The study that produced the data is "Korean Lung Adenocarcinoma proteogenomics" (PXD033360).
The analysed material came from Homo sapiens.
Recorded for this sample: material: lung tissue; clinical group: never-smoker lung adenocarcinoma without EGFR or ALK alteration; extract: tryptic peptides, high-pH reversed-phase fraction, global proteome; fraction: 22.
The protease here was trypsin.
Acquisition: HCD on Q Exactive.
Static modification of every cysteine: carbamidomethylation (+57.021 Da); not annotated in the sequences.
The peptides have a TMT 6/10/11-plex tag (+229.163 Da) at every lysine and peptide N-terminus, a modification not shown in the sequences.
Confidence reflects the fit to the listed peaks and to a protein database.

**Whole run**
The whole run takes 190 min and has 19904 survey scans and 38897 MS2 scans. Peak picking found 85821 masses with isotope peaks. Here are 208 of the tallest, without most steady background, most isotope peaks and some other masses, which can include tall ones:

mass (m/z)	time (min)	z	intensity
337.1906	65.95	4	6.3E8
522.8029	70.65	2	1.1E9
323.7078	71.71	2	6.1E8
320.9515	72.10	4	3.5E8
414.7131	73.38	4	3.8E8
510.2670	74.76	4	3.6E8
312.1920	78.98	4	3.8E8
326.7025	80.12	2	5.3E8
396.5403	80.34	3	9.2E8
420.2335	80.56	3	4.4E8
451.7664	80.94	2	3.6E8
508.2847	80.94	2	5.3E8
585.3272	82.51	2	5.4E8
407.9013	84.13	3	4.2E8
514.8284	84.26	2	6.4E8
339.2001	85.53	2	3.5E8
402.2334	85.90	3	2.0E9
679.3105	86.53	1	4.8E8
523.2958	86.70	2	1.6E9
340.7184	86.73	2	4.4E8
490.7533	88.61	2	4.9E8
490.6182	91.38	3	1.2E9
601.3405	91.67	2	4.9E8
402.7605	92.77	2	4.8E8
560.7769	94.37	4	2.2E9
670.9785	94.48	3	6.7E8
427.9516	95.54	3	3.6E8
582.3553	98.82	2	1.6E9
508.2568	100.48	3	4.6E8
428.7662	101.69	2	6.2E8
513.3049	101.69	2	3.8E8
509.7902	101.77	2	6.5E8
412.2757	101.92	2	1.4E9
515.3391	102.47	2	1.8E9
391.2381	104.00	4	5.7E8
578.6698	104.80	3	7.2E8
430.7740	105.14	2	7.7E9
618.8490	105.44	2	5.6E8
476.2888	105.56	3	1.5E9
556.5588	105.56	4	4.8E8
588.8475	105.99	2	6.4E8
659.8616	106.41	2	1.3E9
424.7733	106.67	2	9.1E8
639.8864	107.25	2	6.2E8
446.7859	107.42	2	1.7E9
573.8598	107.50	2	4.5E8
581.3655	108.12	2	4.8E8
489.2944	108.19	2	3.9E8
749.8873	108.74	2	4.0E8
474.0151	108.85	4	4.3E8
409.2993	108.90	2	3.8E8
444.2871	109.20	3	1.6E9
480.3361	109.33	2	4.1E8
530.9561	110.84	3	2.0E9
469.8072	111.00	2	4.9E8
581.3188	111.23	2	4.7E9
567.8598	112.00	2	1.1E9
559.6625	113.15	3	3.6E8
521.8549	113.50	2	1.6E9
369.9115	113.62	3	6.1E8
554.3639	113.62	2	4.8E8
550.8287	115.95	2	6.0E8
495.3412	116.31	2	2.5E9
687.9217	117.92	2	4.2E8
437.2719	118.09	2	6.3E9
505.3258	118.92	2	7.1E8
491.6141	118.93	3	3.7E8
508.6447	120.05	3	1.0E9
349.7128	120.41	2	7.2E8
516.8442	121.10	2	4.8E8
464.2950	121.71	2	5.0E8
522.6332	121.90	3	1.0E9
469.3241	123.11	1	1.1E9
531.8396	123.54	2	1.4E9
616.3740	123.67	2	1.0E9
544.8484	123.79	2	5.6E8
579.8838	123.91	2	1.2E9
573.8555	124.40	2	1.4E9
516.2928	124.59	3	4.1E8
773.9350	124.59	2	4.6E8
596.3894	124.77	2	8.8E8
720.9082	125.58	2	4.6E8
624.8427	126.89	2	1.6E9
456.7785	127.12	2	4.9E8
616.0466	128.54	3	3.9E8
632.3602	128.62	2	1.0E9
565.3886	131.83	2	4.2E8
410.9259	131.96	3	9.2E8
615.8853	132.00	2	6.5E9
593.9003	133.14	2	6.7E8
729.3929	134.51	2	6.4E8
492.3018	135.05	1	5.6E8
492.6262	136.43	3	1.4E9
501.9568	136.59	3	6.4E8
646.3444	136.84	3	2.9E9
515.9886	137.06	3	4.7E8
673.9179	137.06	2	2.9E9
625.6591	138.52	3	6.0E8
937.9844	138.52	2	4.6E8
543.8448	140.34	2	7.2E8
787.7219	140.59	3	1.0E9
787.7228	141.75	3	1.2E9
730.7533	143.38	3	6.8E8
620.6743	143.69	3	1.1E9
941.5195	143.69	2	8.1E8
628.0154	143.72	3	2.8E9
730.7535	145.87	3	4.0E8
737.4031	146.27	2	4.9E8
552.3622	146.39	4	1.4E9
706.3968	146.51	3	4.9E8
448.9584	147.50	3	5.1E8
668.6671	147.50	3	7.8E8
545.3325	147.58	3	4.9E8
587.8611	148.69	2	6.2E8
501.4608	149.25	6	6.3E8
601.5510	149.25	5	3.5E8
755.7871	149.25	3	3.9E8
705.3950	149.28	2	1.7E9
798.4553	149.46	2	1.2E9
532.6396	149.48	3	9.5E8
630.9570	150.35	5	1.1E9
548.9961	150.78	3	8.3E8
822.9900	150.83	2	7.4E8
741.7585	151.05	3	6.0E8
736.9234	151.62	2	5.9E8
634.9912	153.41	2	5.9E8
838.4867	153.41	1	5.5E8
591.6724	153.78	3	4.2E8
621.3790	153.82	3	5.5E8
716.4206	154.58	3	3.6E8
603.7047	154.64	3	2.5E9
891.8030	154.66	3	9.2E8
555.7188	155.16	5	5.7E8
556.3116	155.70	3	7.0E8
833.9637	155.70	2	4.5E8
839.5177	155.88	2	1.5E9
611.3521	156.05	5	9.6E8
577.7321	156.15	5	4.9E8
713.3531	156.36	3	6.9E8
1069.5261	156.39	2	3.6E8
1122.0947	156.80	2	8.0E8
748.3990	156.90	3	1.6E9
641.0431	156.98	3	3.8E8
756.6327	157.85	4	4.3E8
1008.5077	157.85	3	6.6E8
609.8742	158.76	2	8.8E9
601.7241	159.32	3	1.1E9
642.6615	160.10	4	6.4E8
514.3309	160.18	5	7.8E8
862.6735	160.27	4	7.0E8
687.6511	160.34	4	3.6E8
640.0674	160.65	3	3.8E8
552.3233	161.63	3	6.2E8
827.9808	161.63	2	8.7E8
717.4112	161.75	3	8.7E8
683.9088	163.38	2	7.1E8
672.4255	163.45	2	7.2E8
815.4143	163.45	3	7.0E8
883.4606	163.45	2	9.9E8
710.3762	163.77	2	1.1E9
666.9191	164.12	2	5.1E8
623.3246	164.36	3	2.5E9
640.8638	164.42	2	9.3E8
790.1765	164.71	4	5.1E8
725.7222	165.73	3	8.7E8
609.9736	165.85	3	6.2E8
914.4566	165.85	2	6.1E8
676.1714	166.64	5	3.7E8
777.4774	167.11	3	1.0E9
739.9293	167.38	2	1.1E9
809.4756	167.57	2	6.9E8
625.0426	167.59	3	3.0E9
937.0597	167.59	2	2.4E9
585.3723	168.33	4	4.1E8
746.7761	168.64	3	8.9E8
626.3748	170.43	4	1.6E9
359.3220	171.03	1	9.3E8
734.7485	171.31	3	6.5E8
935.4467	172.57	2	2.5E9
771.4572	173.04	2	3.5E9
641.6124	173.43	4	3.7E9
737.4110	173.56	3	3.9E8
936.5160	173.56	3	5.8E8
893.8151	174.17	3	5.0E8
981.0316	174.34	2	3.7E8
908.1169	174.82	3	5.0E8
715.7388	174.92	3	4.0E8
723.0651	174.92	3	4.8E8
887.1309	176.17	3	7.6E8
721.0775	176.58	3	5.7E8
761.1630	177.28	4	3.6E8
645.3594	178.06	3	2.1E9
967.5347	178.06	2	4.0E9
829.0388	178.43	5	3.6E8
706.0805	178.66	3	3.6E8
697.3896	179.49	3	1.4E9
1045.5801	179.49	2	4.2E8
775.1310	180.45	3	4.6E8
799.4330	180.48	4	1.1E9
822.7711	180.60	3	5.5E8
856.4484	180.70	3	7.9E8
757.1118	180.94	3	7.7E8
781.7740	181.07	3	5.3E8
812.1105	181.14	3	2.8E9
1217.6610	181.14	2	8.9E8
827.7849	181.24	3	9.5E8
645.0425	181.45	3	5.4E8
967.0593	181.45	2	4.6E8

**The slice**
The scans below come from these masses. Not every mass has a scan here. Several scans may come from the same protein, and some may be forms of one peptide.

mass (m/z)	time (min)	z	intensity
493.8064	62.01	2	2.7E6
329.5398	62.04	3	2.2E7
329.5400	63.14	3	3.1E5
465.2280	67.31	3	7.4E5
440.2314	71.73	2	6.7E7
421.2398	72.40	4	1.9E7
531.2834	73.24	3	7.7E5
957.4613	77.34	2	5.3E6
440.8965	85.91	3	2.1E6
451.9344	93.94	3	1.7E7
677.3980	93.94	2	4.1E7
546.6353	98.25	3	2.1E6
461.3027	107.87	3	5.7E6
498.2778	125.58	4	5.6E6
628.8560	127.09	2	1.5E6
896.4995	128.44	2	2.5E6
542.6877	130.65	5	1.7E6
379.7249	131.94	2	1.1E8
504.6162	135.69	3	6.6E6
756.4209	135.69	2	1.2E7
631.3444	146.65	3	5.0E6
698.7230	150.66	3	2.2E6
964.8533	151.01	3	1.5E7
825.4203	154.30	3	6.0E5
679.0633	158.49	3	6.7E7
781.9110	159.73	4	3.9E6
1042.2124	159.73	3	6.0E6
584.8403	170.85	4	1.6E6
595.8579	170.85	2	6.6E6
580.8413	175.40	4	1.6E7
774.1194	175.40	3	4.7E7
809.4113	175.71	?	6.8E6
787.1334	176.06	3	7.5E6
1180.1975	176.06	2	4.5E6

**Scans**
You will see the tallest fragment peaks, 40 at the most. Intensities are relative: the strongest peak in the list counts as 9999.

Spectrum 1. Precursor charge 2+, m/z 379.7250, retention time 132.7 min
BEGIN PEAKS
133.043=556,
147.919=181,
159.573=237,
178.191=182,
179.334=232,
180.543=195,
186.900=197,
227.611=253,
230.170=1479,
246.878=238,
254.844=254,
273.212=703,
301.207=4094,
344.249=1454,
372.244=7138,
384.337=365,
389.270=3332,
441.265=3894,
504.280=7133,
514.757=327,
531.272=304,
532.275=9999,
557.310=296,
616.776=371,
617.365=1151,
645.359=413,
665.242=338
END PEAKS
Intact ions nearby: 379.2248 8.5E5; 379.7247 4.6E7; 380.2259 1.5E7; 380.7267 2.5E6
Explained peaks: none made
Proposed peptide: none found

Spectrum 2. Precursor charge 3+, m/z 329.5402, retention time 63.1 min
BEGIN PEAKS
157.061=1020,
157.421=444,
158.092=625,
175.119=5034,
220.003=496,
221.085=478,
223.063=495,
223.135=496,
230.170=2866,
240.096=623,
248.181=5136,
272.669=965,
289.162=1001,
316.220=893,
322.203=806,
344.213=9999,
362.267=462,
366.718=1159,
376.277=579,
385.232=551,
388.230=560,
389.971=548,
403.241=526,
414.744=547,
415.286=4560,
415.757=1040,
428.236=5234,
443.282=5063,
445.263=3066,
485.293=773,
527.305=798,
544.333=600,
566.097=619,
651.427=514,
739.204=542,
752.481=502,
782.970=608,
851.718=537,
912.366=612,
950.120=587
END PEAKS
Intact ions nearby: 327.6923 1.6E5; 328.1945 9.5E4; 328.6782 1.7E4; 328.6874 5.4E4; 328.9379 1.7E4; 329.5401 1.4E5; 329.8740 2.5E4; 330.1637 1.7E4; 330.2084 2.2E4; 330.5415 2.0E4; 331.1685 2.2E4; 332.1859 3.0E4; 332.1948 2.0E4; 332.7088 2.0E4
Explained peaks:
175.119,y1+ +R
445.263,y4+ +GGR
223.135,y4++
544.333,y5+ +V
272.669,y5++
322.203,y6++ +V
344.213,b1+ +N
443.282,b2+ +V
158.092,y1-NH3+
428.236,y4-NH3+
527.305,y5-NH3+
316.220,a1+
415.286,a2+
230.170,tag ion
Proposed peptide: NVVGGRR [fairly confident, 95%]
From: 14-3-3 protein theta (YWHAQ, P27348)

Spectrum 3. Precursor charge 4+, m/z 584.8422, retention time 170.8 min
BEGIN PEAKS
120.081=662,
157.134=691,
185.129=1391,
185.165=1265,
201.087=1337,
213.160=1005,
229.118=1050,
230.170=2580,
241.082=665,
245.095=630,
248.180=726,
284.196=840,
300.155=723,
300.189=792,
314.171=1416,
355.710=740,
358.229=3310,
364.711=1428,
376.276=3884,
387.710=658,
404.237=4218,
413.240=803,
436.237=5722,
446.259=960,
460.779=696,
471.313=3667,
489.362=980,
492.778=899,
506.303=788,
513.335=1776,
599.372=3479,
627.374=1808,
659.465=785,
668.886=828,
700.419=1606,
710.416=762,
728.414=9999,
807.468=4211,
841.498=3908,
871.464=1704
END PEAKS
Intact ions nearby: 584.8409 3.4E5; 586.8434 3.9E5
Explained peaks:
376.276,y1+ +K
513.335,y2+ +H
627.374,y3+ +N
387.710,y4++ +M[Oxidation]
871.464,y5+ +P
436.237,y5++
492.778,y6++ +L
358.229,b1+ +Q
471.313,b2+ +I
599.372,b3+ +Q
728.414,b4+ +E
841.498,b5+ +L
710.416,y4-CH4SO+
355.710,y4-CH4SO++
807.468,y5-CH4SO+
404.237,y5-CH4SO++
460.779,y6-CH4SO++
700.419,a4+
157.134,int AI-CO
185.129,int AI
185.165,int LV-CO
201.087,int EA
213.160,int LV
229.118,int VE
245.095,int PM[Oxidation]
284.196,int AIV
300.155,int VEA
314.171,int EAI
413.240,int LVEA
230.170,tag ion
Proposed peptide: QIQELVEAIVLPM[Oxidation]NHK [confident, 99%]
From: 26S proteasome regulatory subunit 6A (PSMC3, P17980)

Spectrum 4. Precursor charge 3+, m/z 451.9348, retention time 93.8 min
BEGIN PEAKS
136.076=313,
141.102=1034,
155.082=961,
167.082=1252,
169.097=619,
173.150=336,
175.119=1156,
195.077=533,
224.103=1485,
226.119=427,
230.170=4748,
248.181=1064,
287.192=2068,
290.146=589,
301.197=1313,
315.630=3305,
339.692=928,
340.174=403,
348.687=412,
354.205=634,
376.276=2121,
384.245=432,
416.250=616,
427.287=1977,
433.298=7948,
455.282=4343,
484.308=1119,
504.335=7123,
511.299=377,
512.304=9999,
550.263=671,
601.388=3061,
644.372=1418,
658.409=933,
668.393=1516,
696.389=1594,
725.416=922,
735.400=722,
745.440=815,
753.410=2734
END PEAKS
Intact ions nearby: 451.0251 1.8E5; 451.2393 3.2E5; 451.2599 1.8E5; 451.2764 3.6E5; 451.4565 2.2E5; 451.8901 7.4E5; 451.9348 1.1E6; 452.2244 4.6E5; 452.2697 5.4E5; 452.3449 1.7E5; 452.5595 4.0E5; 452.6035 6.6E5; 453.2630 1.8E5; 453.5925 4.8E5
Explained peaks:
376.276,y1+ +K
433.298,y2+ +G
504.335,y3+ +A
601.388,y4+ +P
301.197,y4++
658.409,y5+ +G
745.440,y6+ +S
287.192,b1+ +G
384.245,b2+ +P
455.282,b3+ +A
512.304,b4+ +G
696.389,b6+ +PS
753.410,b7+ +G
735.400,b7-H2O+
427.287,a3+
484.308,a4+
668.393,a6+
725.416,a7+
141.102,int PA-CO
155.082,int GP
169.097,int PA
226.119,int PAG
230.170,tag ion
Proposed peptide: GPAGPSGPAGK [confident, 99%]
From: Collagen alpha-2(I) chain (COL1A2, P08123)

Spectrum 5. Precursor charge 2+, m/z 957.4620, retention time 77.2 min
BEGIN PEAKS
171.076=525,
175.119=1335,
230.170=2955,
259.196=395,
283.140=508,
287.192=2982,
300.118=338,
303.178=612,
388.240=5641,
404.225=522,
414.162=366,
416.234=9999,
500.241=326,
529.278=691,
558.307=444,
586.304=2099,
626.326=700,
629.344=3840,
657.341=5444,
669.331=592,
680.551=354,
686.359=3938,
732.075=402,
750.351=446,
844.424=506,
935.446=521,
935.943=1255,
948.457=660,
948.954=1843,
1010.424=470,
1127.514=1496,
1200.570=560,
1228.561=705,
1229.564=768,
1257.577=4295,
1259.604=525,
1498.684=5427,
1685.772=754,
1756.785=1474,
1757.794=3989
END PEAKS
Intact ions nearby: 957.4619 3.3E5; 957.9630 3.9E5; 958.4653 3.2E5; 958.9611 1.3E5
Explained peaks:
175.119,y1+ +R
303.178,y3+ +GA
404.225,y4+ +T
686.359,y7+ +PGQ
844.424,y9+ +GT
1257.577,y13+
1498.684,y16+ +P[Oxidation]GA
287.192,b1+ +G
416.234,b2+ +E
529.278,b3+ +P[Oxidation]
586.304,b4+ +G
657.341,b5+ +A
1127.514,b10+
1228.561,b11+ +T
669.331,y7-NH3+
259.196,a1+
388.240,a2+
558.307,a4+
629.344,a5+
1200.570,a11+
948.457,parent-H2O++
948.954,parent-NH3++
171.076,int P[Oxidation]G
283.140,int PGQ
300.118,int EP[Oxidation]G
414.162,int P[Oxidation]GEN
230.170,tag ion
1229.564,b11+ M+1
Proposed peptide: GEP[Oxidation]GAP[Oxidation]GENGTPGQTGAR [leaning, 75%]
From: Collagen alpha-2(I) chain (COL1A2, P08123), if the peptide is right

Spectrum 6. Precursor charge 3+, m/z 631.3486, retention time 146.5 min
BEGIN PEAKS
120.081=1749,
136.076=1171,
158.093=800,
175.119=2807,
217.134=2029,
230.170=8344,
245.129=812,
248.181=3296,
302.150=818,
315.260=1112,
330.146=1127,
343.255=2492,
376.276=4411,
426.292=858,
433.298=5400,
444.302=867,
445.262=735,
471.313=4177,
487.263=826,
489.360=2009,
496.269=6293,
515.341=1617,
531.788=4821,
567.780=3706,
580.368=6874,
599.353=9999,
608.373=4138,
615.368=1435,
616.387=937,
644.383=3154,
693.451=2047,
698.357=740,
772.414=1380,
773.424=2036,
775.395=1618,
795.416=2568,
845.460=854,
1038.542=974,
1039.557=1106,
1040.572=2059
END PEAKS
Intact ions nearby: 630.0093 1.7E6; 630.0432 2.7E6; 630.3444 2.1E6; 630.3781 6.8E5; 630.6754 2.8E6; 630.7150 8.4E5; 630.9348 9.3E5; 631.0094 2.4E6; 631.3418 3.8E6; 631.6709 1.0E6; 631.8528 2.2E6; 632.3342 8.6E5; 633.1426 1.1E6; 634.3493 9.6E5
Explained peaks:
175.119,y1+ +R
698.357,y6+
795.416,y7+ +P
1038.542,y10+ +GSV
343.255,b1+ +I
471.313,b2+ +Q
608.373,b3+ +H
158.093,y1-NH3+
315.260,a1+
302.150,int PFG
120.081,immonium F
136.076,immonium Y
230.170,tag ion
Proposed peptide: IQHPFGSVPFGYGVR selected as M+2 [confident, 99%]
From: Sterol 26-hydroxylase, mitochondrial (CYP27A1, Q02318)

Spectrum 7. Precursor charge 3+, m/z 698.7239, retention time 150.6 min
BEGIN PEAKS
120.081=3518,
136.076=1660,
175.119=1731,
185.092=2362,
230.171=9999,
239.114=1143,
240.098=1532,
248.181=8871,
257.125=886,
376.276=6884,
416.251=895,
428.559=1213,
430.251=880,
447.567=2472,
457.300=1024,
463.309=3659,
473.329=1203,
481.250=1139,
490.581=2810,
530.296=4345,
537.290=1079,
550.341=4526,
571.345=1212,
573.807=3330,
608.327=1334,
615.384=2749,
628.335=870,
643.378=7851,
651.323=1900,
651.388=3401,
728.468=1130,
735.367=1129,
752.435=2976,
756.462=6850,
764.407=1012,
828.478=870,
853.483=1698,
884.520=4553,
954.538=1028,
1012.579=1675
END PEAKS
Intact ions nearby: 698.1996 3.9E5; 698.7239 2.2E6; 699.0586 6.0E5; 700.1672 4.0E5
Explained peaks:
376.276,y1+ +K
463.309,y2+ +S
550.341,y3+ +S
651.388,y4+ +T
752.435,y5+ +T
853.483,y6+ +T
954.538,y7+ +T
416.251,b1+ +W
530.296,b2+ +N
643.378,b3+ +L
756.462,b4+ +L
884.520,b5+ +Q
1012.579,b6+ +Q
615.384,a3+
728.468,a4+
257.125,int QQ
230.171,tag ion
Proposed peptide: WNLLQQQTTTTSSK [confident, 99%]
From: Keratin, type II cytoskeletal 4 (KRT4, P19013) (or a close relative), a common contaminant

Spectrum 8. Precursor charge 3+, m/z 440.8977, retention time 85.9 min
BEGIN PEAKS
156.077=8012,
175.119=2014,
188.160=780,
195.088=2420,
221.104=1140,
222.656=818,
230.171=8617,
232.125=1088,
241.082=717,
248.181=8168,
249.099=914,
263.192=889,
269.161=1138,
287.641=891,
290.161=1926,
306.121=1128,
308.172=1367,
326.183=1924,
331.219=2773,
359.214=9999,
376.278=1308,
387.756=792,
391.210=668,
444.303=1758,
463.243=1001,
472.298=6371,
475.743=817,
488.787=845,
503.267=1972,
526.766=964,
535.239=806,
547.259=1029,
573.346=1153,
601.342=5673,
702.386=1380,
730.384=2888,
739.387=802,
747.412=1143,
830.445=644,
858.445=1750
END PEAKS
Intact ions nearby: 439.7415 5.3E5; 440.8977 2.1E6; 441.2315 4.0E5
Explained peaks:
156.077,y1+ +H
269.161,y2+ +I
326.183,y3+ +G
463.243,y4+ +H
232.125,y4++
359.214,b1+ +E
472.298,b2+ +L
601.342,b3+ +E
730.384,b4+ +E
858.445,b5+ +Q
526.766,b7++ +HG
308.172,y3-H2O+
287.641,y5-NH3++
331.219,a1+
444.303,a2+
573.346,a3+
702.386,a4+
830.445,a5+
195.088,int HG
230.171,tag ion
Proposed peptide: ELEEQHGIH [confident, 99%]
From: Transaldolase (TALDO1, P37837)

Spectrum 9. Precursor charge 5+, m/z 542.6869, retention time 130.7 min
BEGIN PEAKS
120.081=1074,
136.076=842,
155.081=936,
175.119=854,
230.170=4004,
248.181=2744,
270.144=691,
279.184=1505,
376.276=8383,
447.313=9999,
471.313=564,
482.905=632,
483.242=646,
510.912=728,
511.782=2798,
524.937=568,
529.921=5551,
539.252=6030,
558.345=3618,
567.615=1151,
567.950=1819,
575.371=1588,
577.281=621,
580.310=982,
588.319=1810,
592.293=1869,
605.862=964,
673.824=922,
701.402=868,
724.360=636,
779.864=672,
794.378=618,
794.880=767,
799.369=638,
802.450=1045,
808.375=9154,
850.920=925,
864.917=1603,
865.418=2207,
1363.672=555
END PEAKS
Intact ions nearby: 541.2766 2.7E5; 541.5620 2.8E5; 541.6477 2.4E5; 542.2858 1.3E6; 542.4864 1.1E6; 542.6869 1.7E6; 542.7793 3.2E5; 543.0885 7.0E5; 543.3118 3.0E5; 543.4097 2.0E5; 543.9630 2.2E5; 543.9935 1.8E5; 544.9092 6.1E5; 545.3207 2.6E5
Explained peaks:
376.276,y1+ +K
447.313,y2+ +A
575.371,y3+ +Q
588.319,b4+
701.402,b5+ +L
802.450,b6+ +T
592.293,b9++ +HED
673.824,b10++ +Y
558.345,y3-NH3+
136.076,immonium Y
230.170,tag ion
Proposed peptide: GATELTHEDYM[Oxidation]EGILEVQAK selected as M+1 [fairly confident, 90%]
From: 26S proteasome regulatory subunit 6A (PSMC3, P17980)

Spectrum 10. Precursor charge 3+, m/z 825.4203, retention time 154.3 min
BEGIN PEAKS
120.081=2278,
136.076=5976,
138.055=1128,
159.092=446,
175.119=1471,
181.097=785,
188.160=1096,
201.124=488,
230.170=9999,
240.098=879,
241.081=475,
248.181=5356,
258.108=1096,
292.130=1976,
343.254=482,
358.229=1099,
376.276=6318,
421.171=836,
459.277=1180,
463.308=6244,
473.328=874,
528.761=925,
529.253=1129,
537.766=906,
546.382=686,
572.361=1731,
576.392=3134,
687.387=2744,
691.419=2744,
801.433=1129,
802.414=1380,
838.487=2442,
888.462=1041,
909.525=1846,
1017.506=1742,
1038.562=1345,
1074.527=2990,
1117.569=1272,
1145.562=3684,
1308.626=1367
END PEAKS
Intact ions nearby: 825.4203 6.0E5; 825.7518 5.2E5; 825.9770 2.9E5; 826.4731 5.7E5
Explained peaks:
376.276,y1+ +K
463.308,y2+ +S
576.392,y3+ +I
691.419,y4+ +D
838.487,y5+ +F
909.525,y6+ +A
1038.562,y7+ +E
358.229,b1+ +Q
459.277,b2+ +T
572.361,b3+ +I
687.387,b4+ +D
801.433,b5+ +N
888.462,b6+ +S
1017.506,b7+ +Q[Deamidated]
1074.527,b8+ +G
1145.562,b9+ +A
1308.626,b10+ +Y
1117.569,a9+
201.124,int IS
240.098,int QE-H2O
258.108,int QE
292.130,int YQ
421.171,int YQE
120.081,immonium F
136.076,immonium Y
230.170,tag ion
Proposed peptide: QTIDNSQ[Deamidated]GAYQEAFDISK [fairly confident, 85%]; QTIDN[Deamidated]SQGAYQEAFDISK [doubtful, 15%]
From: 14-3-3 protein theta (YWHAQ, P27348)

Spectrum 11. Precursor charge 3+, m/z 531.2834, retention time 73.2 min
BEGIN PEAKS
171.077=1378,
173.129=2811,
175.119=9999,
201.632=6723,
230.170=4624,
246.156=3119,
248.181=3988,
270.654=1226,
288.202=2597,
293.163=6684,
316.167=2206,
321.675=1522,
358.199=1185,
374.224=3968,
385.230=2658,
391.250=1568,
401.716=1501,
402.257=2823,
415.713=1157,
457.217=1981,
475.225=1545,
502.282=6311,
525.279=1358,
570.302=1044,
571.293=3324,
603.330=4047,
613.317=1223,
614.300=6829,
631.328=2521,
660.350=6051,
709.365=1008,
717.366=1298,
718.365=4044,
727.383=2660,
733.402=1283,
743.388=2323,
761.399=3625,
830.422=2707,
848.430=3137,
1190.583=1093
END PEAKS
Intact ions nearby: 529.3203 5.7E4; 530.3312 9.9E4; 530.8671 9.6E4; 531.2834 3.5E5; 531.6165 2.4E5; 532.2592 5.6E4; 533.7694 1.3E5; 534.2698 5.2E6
Explained peaks:
175.119,y1+ +R
402.257,y3+ +AR
201.632,y3++
631.328,y6+ +GGD
316.167,y6++
374.224,b2+ +GS
502.282,b3+ +Q
603.330,b4+ +T
660.350,b5+ +G
761.399,b6+ +T
848.430,b7+ +S
1190.583,b11+
709.365,b13++ +AR
385.230,y3-NH3+
613.317,y6-H2O+
614.300,y6-NH3+
727.383,y7-NH3+
743.388,b6-H2O+
830.422,b7-H2O+
733.402,a6+
525.279,parent-H2O+++
230.170,tag ion
Proposed peptide: GSQTGTSIGGDARR [confident, 99%]
From: Synemin (SYNM, O15061)

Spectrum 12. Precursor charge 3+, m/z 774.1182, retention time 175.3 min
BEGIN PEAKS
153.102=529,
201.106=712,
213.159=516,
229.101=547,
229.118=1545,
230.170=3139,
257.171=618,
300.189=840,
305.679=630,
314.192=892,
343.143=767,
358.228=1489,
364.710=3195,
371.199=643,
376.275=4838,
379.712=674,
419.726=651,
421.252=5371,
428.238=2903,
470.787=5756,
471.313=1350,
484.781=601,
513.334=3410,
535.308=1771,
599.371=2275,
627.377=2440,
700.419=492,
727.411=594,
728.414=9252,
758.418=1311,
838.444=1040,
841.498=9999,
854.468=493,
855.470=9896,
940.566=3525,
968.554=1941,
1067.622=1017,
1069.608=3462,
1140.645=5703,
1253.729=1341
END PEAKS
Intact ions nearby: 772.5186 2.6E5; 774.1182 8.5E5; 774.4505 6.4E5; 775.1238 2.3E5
Compared with scan 3, this peptide measures about 16.01 Da lighter. Recurring here: scan 3's b1+, b2+, b3+, b4+, b5+, y1+, y2+ and y3+. Moved by the same mass, divided by the ion's charge: that scan's y4++ to 379.712, y5+ to 855.470, y5++ to 428.238, y6++ to 484.781.
Explained peaks:
376.275,y1+ +K
513.334,y2+ +H
257.171,y2++
627.377,y3+ +N
314.192,y3++
758.418,y4+ +M
379.712,y4++
855.470,y5+ +P
428.238,y5++
968.554,y6+ +L
484.781,y6++
1067.622,y7+ +V
358.228,b1+ +Q
471.313,b2+ +I
599.371,b3+ +Q
728.414,b4+ +E
841.498,b5+ +L
940.566,b6+ +V
1069.608,b7+ +E
1140.645,b8+ +A
1253.729,b9+ +I
305.679,y3-NH3++
371.199,y4-NH3++
838.444,y5-NH3+
419.726,y5-NH3++
700.419,a4+
201.106,int PM-CO
213.159,int LV
229.101,int PM
229.118,int VE
343.143,int PMN
230.170,tag ion
Proposed peptide: QIQELVEAIVLPMNHK [confident, 99%]
From: 26S proteasome regulatory subunit 6A (PSMC3, P17980)

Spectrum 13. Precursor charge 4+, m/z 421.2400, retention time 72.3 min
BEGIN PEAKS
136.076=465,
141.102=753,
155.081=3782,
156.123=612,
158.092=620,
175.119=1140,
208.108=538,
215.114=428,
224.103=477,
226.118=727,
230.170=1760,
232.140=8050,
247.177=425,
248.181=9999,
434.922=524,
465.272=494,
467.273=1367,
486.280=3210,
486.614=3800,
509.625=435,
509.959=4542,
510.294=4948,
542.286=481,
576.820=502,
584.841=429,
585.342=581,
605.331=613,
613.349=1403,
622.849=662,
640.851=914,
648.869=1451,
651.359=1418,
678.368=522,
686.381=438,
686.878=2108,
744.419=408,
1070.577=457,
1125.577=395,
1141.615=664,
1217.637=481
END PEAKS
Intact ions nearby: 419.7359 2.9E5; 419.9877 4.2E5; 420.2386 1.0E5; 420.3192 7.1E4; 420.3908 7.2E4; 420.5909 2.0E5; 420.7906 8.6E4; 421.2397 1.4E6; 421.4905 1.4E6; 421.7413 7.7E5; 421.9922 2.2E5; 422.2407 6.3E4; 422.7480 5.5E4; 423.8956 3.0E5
Explained peaks:
175.119,y1+ +R
232.140,y2+ +G
465.272,y7++
158.092,y1-NH3+
215.114,y2-NH3+
744.419,y5-NH3+
576.820,y10-H2O++
605.331,y11-H2O++
640.851,y12-H2O++
678.368,b6-H2O+
226.118,int PAG
230.170,tag ion
Proposed peptide: GPAGPSGPAGKDGR [tentative, 60%]
From: Collagen alpha-2(I) chain (COL1A2, P08123), if the peptide is right

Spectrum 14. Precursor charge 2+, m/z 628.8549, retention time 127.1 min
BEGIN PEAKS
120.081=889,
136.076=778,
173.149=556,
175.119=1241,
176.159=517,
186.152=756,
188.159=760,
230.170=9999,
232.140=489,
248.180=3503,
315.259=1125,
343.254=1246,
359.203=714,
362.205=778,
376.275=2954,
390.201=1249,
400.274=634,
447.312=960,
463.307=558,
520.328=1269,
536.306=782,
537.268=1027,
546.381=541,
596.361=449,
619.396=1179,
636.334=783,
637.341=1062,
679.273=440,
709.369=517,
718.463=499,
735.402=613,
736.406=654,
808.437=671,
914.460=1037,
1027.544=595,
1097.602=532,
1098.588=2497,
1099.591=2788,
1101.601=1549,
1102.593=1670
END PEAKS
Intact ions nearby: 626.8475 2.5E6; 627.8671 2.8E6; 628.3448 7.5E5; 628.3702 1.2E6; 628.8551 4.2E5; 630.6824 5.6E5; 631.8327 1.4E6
Explained peaks:
376.275,y1+ +K
536.306,y2+ +C
914.460,y6+
343.254,b1+ +L
400.274,b2+ +G
315.259,a1+
120.081,immonium F
230.170,tag ion
Proposed peptide: LGSSFCK [confident, 98%]
From: UBX domain-containing protein 2B (UBXN2B, Q14CS0)
Probable second peptide in the scan: CFVVGSK (2+), giving y2+ 463.307, y3+ 520.328, b2+ 537.268, y4+ 619.396, b3+ 636.334, y5+ 718.463, b4+ 735.402

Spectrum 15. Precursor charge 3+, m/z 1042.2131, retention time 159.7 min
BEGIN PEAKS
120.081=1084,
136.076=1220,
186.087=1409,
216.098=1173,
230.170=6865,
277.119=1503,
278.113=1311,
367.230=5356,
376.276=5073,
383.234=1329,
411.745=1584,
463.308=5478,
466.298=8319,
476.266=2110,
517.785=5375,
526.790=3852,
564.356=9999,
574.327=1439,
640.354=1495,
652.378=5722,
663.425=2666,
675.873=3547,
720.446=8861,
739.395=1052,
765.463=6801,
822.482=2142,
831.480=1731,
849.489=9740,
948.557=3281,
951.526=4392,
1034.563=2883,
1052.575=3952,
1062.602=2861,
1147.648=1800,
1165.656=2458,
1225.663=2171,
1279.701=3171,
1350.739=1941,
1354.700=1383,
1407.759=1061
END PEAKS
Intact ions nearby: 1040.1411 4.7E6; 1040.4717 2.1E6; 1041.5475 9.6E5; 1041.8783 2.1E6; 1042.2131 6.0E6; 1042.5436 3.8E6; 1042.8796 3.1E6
Explained peaks:
376.276,y1+ +K
463.308,y2+ +S
564.356,y3+ +T
663.425,y4+ +V
720.446,y5+ +G
849.489,y6+ +E
948.557,y7+ +V
1062.602,y8+ +N
1225.663,y9+ +Y
1354.700,y10+ +E
367.230,b1+ +H
466.298,b2+ +V
652.378,b3+ +W
765.463,b4+ +L
383.234,b4++
822.482,b5+ +G
411.745,b5++
951.526,b6+ +E
476.266,b6++
1052.575,b7+ +T
526.790,b7++
1165.656,b8+ +I
1279.701,b9+ +N
640.354,b9++
1350.739,b10+ +A
675.873,b10++
1407.759,b11+ +G
831.480,y6-H2O+
1034.563,b7-H2O+
517.785,b7-H2O++
1147.648,b8-H2O+
574.327,b8-H2O++
186.087,int NA
216.098,int SQ
277.119,int FE
278.113,int YN
120.081,immonium F
136.076,immonium Y
230.170,tag ion
Proposed peptide: HVWLGETINAGSQFEYNVEGVTSK selected as M+1 [confident, 99%]
From: Collagen alpha-2(I) chain (COL1A2, P08123)

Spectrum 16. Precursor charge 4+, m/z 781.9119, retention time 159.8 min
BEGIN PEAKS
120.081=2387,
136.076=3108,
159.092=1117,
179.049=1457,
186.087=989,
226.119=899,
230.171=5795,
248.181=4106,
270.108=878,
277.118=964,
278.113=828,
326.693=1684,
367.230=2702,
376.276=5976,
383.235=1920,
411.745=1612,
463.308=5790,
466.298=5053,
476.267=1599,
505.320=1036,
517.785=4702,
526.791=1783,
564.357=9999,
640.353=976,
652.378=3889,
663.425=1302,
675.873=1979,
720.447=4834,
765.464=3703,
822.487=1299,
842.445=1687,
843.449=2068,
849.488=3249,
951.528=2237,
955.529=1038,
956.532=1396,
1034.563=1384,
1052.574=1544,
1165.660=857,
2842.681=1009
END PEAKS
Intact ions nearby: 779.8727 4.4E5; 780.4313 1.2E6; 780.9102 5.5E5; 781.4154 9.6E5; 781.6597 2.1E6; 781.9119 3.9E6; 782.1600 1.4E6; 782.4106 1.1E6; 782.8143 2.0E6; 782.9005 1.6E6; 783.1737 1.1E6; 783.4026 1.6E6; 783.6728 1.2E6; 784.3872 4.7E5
Explained peaks:
376.276,y1+ +K
463.308,y2+ +S
564.357,y3+ +T
663.425,y4+ +V
720.447,y5+ +G
849.488,y6+ +E
367.230,b1+ +H
466.298,b2+ +V
652.378,b3+ +W
326.693,b3++
765.464,b4+ +L
383.235,b4++
822.487,b5+ +G
411.745,b5++
951.528,b6+ +E
476.267,b6++
1052.574,b7+ +T
526.791,b7++
1165.660,b8+ +I
640.353,b9++ +N
675.873,b10++ +A
1034.563,b7-H2O+
517.785,b7-H2O++
186.087,int NA
277.118,int FE
278.113,int YN
120.081,immonium F
136.076,immonium Y
159.092,immonium W
230.171,tag ion
Proposed peptide: HVWLGETINAGSQFEYNVEGVTSK selected as M+1 [confident, 98%]
From: Collagen alpha-2(I) chain (COL1A2, P08123)

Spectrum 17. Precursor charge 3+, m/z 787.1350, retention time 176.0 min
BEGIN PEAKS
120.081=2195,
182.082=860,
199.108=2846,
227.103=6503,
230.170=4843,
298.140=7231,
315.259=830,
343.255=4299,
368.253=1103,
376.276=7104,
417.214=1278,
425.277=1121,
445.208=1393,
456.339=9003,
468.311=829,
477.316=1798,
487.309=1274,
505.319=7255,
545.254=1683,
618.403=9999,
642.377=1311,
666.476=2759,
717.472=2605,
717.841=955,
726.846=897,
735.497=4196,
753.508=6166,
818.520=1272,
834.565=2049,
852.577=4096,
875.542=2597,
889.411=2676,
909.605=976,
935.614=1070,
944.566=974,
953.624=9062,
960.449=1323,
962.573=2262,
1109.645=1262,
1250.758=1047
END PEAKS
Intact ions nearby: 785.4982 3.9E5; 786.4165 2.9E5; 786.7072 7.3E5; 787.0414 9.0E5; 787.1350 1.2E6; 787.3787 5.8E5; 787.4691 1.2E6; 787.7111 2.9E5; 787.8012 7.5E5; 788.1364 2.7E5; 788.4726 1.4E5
Explained peaks:
376.276,y1+ +K
505.319,y2+ +E
618.403,y3+ +I
717.472,y4+ +V
818.520,y5+ +T
875.542,y6+ +G
962.573,y7+ +S
1109.645,y8+ +F
343.255,b1+ +L
456.339,b2+ +L
666.476,b4+ +PL
753.508,b5+ +S
852.577,b6+ +V
953.624,b7+ +T
1250.758,b10+ +PEA
487.309,y2-H2O+
944.566,y7-H2O+
735.497,b5-H2O+
834.565,b6-H2O+
935.614,b7-H2O+
315.259,a1+
199.108,int TP
227.103,int PE
298.140,int PEA
445.208,int PEAF
120.081,immonium F
230.170,tag ion
Proposed peptide: LLPLSVTPEAFSGTVIEK [confident, 99%]
From: Unconventional prefoldin RPB5 interactor 1 (URI1, O94763)

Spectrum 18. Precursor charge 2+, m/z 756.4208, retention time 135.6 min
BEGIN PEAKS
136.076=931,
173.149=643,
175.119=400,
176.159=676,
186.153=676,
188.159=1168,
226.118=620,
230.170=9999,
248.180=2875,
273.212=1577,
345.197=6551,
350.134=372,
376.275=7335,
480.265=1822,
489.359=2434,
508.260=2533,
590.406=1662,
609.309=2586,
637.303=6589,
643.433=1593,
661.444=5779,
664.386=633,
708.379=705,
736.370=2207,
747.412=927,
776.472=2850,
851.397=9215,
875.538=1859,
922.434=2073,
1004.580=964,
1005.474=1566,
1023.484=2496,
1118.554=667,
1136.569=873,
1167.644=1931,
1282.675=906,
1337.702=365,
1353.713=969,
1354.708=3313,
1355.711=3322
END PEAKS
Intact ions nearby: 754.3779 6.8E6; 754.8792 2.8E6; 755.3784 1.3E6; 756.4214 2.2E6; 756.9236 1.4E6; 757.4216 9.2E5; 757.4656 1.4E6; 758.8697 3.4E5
Explained peaks:
376.275,y1+ +K
489.359,y2+ +L
590.406,y3+ +T
661.444,y4+ +A
776.472,y5+ +D
875.538,y6+ +V
1004.580,y7+ +E
1167.644,y8+ +Y
345.197,b1+ +D
508.260,b2+ +Y
637.303,b3+ +E
736.370,b4+ +V
851.397,b5+ +D
922.434,b6+ +A
1023.484,b7+ +T
1136.569,b8+ +L
643.433,y4-H2O+
1005.474,b7-H2O+
1118.554,b8-H2O+
480.265,a2+
609.309,a3+
708.379,a4+
747.412,parent-H2O++
136.076,immonium Y
230.170,tag ion
Proposed peptide: DYEVDATLK [confident, 99%]
From: Collagen alpha-2(I) chain (COL1A2, P08123)

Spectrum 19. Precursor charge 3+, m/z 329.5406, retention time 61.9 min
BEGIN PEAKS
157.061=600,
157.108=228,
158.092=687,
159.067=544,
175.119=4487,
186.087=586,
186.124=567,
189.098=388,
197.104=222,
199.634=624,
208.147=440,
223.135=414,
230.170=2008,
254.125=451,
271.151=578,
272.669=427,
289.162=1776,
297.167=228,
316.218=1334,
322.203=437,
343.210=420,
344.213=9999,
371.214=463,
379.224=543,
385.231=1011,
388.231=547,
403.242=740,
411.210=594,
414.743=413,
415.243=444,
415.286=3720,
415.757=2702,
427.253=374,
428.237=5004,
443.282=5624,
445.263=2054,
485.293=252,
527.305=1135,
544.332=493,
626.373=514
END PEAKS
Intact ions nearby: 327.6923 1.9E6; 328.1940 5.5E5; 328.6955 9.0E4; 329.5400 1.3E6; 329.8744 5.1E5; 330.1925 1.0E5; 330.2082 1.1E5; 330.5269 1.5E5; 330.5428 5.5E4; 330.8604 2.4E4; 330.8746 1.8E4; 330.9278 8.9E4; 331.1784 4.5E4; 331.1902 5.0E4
Same precursor as scan 2. The peaks in common include that scan's b1+, b2+, y1+, y4+, y4++, y5+, y5++ and y6++.
Explained peaks:
175.119,y1+ +R
445.263,y4+ +GGR
223.135,y4++
544.332,y5+ +V
272.669,y5++
322.203,y6++ +V
344.213,b1+ +N
443.282,b2+ +V
157.108,y1-H2O+
158.092,y1-NH3+
371.214,y3-NH3+
427.253,y4-H2O+
428.237,y4-NH3+
527.305,y5-NH3+
626.373,y6-NH3+
316.218,a1+
415.286,a2+
271.151,int GGR
230.170,tag ion
Proposed peptide: NVVGGRR [fairly confident, 95%]
From: 14-3-3 protein theta (YWHAQ, P27348)

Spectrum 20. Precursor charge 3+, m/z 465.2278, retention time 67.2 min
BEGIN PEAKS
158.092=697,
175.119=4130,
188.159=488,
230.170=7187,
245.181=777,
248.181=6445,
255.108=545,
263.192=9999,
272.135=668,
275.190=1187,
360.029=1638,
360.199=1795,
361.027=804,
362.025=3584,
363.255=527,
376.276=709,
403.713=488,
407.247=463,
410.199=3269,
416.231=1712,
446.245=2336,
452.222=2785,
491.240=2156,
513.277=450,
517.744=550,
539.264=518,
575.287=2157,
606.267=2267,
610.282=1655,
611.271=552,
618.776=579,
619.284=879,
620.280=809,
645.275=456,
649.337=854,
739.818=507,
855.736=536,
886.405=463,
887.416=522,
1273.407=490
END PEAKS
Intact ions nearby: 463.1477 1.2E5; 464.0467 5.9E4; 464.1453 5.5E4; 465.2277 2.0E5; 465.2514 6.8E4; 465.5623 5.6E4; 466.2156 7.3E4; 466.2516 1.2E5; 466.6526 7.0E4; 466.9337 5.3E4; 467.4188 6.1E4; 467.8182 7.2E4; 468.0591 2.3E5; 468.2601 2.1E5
Explained peaks:
175.119,y1+ +R
360.199,y3+ +AN
491.240,y4+ +M
606.267,y5+ +D
410.199,y7++ +GR
446.245,b2+ +SE
575.287,b3+ +E
452.222,b6++ +GRD
517.744,b7++ +M
610.282,b9++ +AN
158.092,y1-NH3+
272.135,y2-NH3+
886.405,b6-NH3+
230.170,tag ion
887.416,b6-NH3+ M+1
Proposed peptide: SEEGRDMANR [confident, 99%]
From: Rho-related GTP-binding protein RhoC (RHOC, P08134)

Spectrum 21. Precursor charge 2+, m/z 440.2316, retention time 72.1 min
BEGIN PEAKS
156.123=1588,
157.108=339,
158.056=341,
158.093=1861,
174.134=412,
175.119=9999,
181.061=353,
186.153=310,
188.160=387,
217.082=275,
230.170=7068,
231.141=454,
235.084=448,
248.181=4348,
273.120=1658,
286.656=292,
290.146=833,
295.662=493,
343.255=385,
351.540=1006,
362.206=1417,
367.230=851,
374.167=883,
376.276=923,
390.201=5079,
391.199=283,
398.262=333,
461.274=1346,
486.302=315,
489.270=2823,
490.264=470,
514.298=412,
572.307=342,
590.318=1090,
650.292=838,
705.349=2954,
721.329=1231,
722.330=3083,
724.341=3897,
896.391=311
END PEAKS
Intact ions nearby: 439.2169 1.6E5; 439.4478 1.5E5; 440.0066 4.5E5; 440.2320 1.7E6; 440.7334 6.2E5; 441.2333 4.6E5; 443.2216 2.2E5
Explained peaks: none made
Proposed peptide: no confident match

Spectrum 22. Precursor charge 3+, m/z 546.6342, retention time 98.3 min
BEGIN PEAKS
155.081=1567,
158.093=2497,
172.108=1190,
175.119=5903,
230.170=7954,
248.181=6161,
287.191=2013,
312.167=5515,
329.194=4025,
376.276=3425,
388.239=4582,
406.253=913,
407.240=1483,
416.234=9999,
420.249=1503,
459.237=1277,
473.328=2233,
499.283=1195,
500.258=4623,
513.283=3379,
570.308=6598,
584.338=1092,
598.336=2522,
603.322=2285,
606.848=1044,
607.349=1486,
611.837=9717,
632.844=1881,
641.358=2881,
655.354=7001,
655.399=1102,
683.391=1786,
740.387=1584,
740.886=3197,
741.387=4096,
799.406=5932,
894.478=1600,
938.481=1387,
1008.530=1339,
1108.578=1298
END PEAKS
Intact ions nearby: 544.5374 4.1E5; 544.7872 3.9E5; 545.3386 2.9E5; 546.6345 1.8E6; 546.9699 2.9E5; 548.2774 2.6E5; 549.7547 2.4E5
Explained peaks:
175.119,y1+ +R
329.194,y3+ +PG
500.258,y5+ +GN
799.406,y8+ +GEI
611.837,y12++
287.191,b1+ +G
416.234,b2+ +E
513.283,b3+ +P
570.308,b4+ +G
683.391,b5+ +L
420.249,b6++ +R
598.336,b10++
655.354,b11++ +N
158.093,y1-NH3+
312.167,y3-NH3+
938.481,y9-NH3+
1108.578,y11-NH3+
603.322,y12-NH3++
1008.530,b8-NH3+
388.239,a2+
655.399,a5+
155.081,int PG
230.170,tag ion
Proposed peptide: GEPGLRGEIGNPGR [confident, 99%]
From: Collagen alpha-2(I) chain (COL1A2, P08123)

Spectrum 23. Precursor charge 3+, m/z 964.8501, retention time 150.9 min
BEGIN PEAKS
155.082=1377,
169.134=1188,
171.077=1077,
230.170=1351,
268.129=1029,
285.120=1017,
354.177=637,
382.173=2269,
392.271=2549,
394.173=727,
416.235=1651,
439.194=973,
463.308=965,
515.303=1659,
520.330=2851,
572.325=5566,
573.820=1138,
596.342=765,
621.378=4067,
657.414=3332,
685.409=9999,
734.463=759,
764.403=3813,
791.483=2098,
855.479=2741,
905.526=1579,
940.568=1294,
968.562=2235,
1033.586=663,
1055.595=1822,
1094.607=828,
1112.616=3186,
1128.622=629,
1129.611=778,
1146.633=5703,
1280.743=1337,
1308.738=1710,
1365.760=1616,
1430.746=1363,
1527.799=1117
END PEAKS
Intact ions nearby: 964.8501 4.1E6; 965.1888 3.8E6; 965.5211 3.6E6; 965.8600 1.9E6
Explained peaks: none made
Proposed peptide: not identified

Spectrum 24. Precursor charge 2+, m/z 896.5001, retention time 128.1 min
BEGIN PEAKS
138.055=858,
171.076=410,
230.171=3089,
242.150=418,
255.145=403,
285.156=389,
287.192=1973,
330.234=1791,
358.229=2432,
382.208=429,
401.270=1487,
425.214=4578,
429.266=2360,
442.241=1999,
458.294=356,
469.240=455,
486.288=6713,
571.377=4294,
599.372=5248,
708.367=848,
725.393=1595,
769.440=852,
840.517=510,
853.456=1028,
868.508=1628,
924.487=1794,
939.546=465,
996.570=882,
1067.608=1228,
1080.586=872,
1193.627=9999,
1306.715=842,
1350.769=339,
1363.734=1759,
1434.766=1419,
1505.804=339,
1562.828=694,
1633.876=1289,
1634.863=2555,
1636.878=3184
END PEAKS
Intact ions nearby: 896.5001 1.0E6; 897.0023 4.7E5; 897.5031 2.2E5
Explained peaks:
442.241,y4+
725.393,y7+ +P[Oxidation]GL
853.456,y9+ +GA
924.487,y10+ +A
1080.586,y12+ +GV
1193.627,y13+ +P[Oxidation]
1306.715,y14+ +L
1363.734,y15+ +G
1434.766,y16+ +A
1505.804,y17+ +A
287.192,b1+ +G
358.229,b2+ +A
429.266,b3+ +A
486.288,b4+ +G
599.372,b5+ +L
769.440,b7+ +P[Oxidation]G
868.508,b8+ +V
939.546,b9+ +A
996.570,b10+ +G
1067.608,b11+ +A
1350.769,b14+ +P[Oxidation]GL
255.145,y2-NH3+
425.214,y4-NH3+
708.367,y7-NH3+
330.234,a2+
401.270,a3+
458.294,a4+
571.377,a5+
840.517,a8+
171.076,int P[Oxidation]G
242.150,int AGL
285.156,int GVAG
469.240,int P[Oxidation]GVAGA
230.171,tag ion
Proposed peptide: GAAGLP[Oxidation]GVAGAP[Oxidation]GLP[Oxidation]GPR [leaning, 75%]
From: Collagen alpha-2(I) chain (COL1A2, P08123), if the peptide is right

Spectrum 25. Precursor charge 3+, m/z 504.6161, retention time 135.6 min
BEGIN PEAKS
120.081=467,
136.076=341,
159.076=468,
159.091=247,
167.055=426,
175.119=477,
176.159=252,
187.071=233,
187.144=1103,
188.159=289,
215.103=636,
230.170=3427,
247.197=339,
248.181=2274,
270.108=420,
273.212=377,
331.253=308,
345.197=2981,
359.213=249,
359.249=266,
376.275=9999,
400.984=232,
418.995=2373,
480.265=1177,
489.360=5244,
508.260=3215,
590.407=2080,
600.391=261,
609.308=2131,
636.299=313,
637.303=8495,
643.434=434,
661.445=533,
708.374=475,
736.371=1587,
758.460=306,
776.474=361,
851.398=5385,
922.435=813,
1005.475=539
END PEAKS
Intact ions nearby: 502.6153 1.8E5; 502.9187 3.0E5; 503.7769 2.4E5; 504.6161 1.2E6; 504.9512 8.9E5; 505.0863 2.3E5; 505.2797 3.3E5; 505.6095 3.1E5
Same neutral mass as scan 18, in a different charge state and at about the same time. The peaks in common include scan 18's b4+, b5+, b6+, y1+, y2+, y3+, y4+ and y5+.
Explained peaks:
376.275,y1+ +K
489.360,y2+ +L
590.407,y3+ +T
661.445,y4+ +A
776.474,y5+ +D
345.197,b1+ +D
508.260,b2+ +Y
637.303,b3+ +E
736.371,b4+ +V
851.398,b5+ +D
922.435,b6+ +A
359.249,y1-NH3+
643.434,y4-H2O+
758.460,y5-H2O+
1005.475,b7-H2O+
480.265,a2+
609.308,a3+
708.374,a4+
159.076,int DA-CO
187.071,int DA
215.103,int VD
136.076,immonium Y
230.170,tag ion
Proposed peptide: DYEVDATLK [confident, 99%]
From: Collagen alpha-2(I) chain (COL1A2, P08123)

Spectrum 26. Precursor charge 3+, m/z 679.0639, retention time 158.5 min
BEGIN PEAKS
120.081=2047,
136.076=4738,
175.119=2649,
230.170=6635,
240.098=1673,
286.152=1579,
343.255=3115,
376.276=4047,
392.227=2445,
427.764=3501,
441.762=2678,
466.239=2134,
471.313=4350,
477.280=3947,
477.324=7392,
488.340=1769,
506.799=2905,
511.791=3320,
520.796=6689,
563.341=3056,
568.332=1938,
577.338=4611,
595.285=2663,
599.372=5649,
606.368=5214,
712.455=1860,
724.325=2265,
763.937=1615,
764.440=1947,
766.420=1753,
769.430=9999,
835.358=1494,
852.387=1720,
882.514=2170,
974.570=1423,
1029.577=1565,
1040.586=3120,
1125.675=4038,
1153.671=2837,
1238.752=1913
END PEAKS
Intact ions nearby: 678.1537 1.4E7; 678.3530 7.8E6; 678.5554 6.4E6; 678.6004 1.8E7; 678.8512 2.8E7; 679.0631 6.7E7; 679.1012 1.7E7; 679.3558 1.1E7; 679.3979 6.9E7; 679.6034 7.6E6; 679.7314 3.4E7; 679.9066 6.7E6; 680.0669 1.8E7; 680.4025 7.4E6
Explained peaks:
376.276,y1+ +K
477.324,y2+ +T
606.368,y3+ +E
769.430,y4+ +Y
392.227,b4++
882.514,b5+ +V
441.762,b5++
477.280,b6++ +A
1040.586,b7+ +S
520.796,b7++
1153.671,b8+ +L
577.338,b8++
766.420,b4-NH3+
511.791,b7-H2O++
568.332,b8-H2O++
1125.675,a8+
136.076,immonium Y
230.170,tag ion
Proposed peptide: RPWNVASLIYETK [confident, 99%]
From: Complement component C9 (C9, P02748)
Probable second peptide in the scan: LQQLFNHTM[Oxidation]FILEQEEYQR (4+), giving y1+ 175.119, y3+ 466.239, b2+ 471.313, y4+ 595.285, b3+ 599.372, b4+ 712.455, y5+ 724.325, y6+ 852.387

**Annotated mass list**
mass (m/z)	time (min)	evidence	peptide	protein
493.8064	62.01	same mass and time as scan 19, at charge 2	NVVGGRR	YWHAQ
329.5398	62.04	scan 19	NVVGGRR	YWHAQ
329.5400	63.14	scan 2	NVVGGRR	YWHAQ
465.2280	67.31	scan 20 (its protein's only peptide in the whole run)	SEEGRDMANR	RHOC (rests on one peptide)
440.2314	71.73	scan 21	not assigned	-
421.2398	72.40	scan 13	GPAGPSGPAGKDGR (uncertain)	COL1A2, if the peptide is right
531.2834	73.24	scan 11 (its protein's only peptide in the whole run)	GSQTGTSIGGDARR	SYNM (rests on one peptide)
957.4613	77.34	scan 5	GEP[Oxidation]GAP[Oxidation]GENGTPGQTGAR (uncertain)	COL1A2, if the peptide is right
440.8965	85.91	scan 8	ELEEQHGIH	TALDO1
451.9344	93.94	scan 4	GPAGPSGPAGK	COL1A2
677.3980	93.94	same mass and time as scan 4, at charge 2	GPAGPSGPAGK	COL1A2
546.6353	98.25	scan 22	GEPGLRGEIGNPGR	COL1A2
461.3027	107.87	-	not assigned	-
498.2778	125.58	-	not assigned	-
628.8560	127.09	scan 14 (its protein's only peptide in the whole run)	LGSSFCK	UBXN2B (rests on one peptide)
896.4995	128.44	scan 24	GAAGLP[Oxidation]GVAGAP[Oxidation]GLP[Oxidation]GPR (uncertain)	COL1A2, if the peptide is right
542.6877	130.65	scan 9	GATELTHEDYM[Oxidation]EGILEVQAK selected as M+1	PSMC3
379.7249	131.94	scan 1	not assigned	-
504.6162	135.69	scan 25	DYEVDATLK	COL1A2
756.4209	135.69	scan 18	DYEVDATLK	COL1A2
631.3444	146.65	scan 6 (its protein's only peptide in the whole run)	IQHPFGSVPFGYGVR selected as M+2	CYP27A1 (rests on one peptide)
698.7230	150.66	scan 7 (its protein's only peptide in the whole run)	WNLLQQQTTTTSSK	KRT4 (or a close relative), a contaminant (rests on one peptide)
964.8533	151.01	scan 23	not assigned	-
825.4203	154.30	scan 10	QTIDNSQ[Deamidated]GAYQEAFDISK (site uncertain)	YWHAQ
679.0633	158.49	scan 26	RPWNVASLIYETK	C9
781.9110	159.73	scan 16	HVWLGETINAGSQFEYNVEGVTSK selected as M+1	COL1A2
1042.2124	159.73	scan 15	HVWLGETINAGSQFEYNVEGVTSK selected as M+1	COL1A2
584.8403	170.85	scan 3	QIQELVEAIVLPM[Oxidation]NHK	PSMC3
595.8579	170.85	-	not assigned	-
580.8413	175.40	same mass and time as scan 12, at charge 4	QIQELVEAIVLPMNHK	PSMC3
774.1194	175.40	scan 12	QIQELVEAIVLPMNHK	PSMC3
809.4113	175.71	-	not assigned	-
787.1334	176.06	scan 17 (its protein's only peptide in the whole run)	LLPLSVTPEAFSGTVIEK	URI1 (rests on one peptide)
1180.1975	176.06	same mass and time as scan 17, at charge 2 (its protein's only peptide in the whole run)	LLPLSVTPEAFSGTVIEK	URI1 (rests on one peptide)

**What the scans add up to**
- Scans 2, 10 and 19: 2 peptides of 14-3-3 protein theta (YWHAQ, P27348). These scans cover residues 50-56 and 140-157 of its 245 residues.
- Scans 3, 9 and 12: 2 peptides of 26S proteasome regulatory subunit 6A (PSMC3, P17980). These scans cover residues 194-209 and 411-430 of its 439 residues.
- Scans 4, 15, 16, 18, 22 and 25: 4 peptides of Collagen alpha-2(I) chain (COL1A2, P08123). These scans cover residues 658-671, 1054-1064, 1132-1140 and 1225-1248 of its 1366 residues. Scans 5, 13 and 24 may belong here too.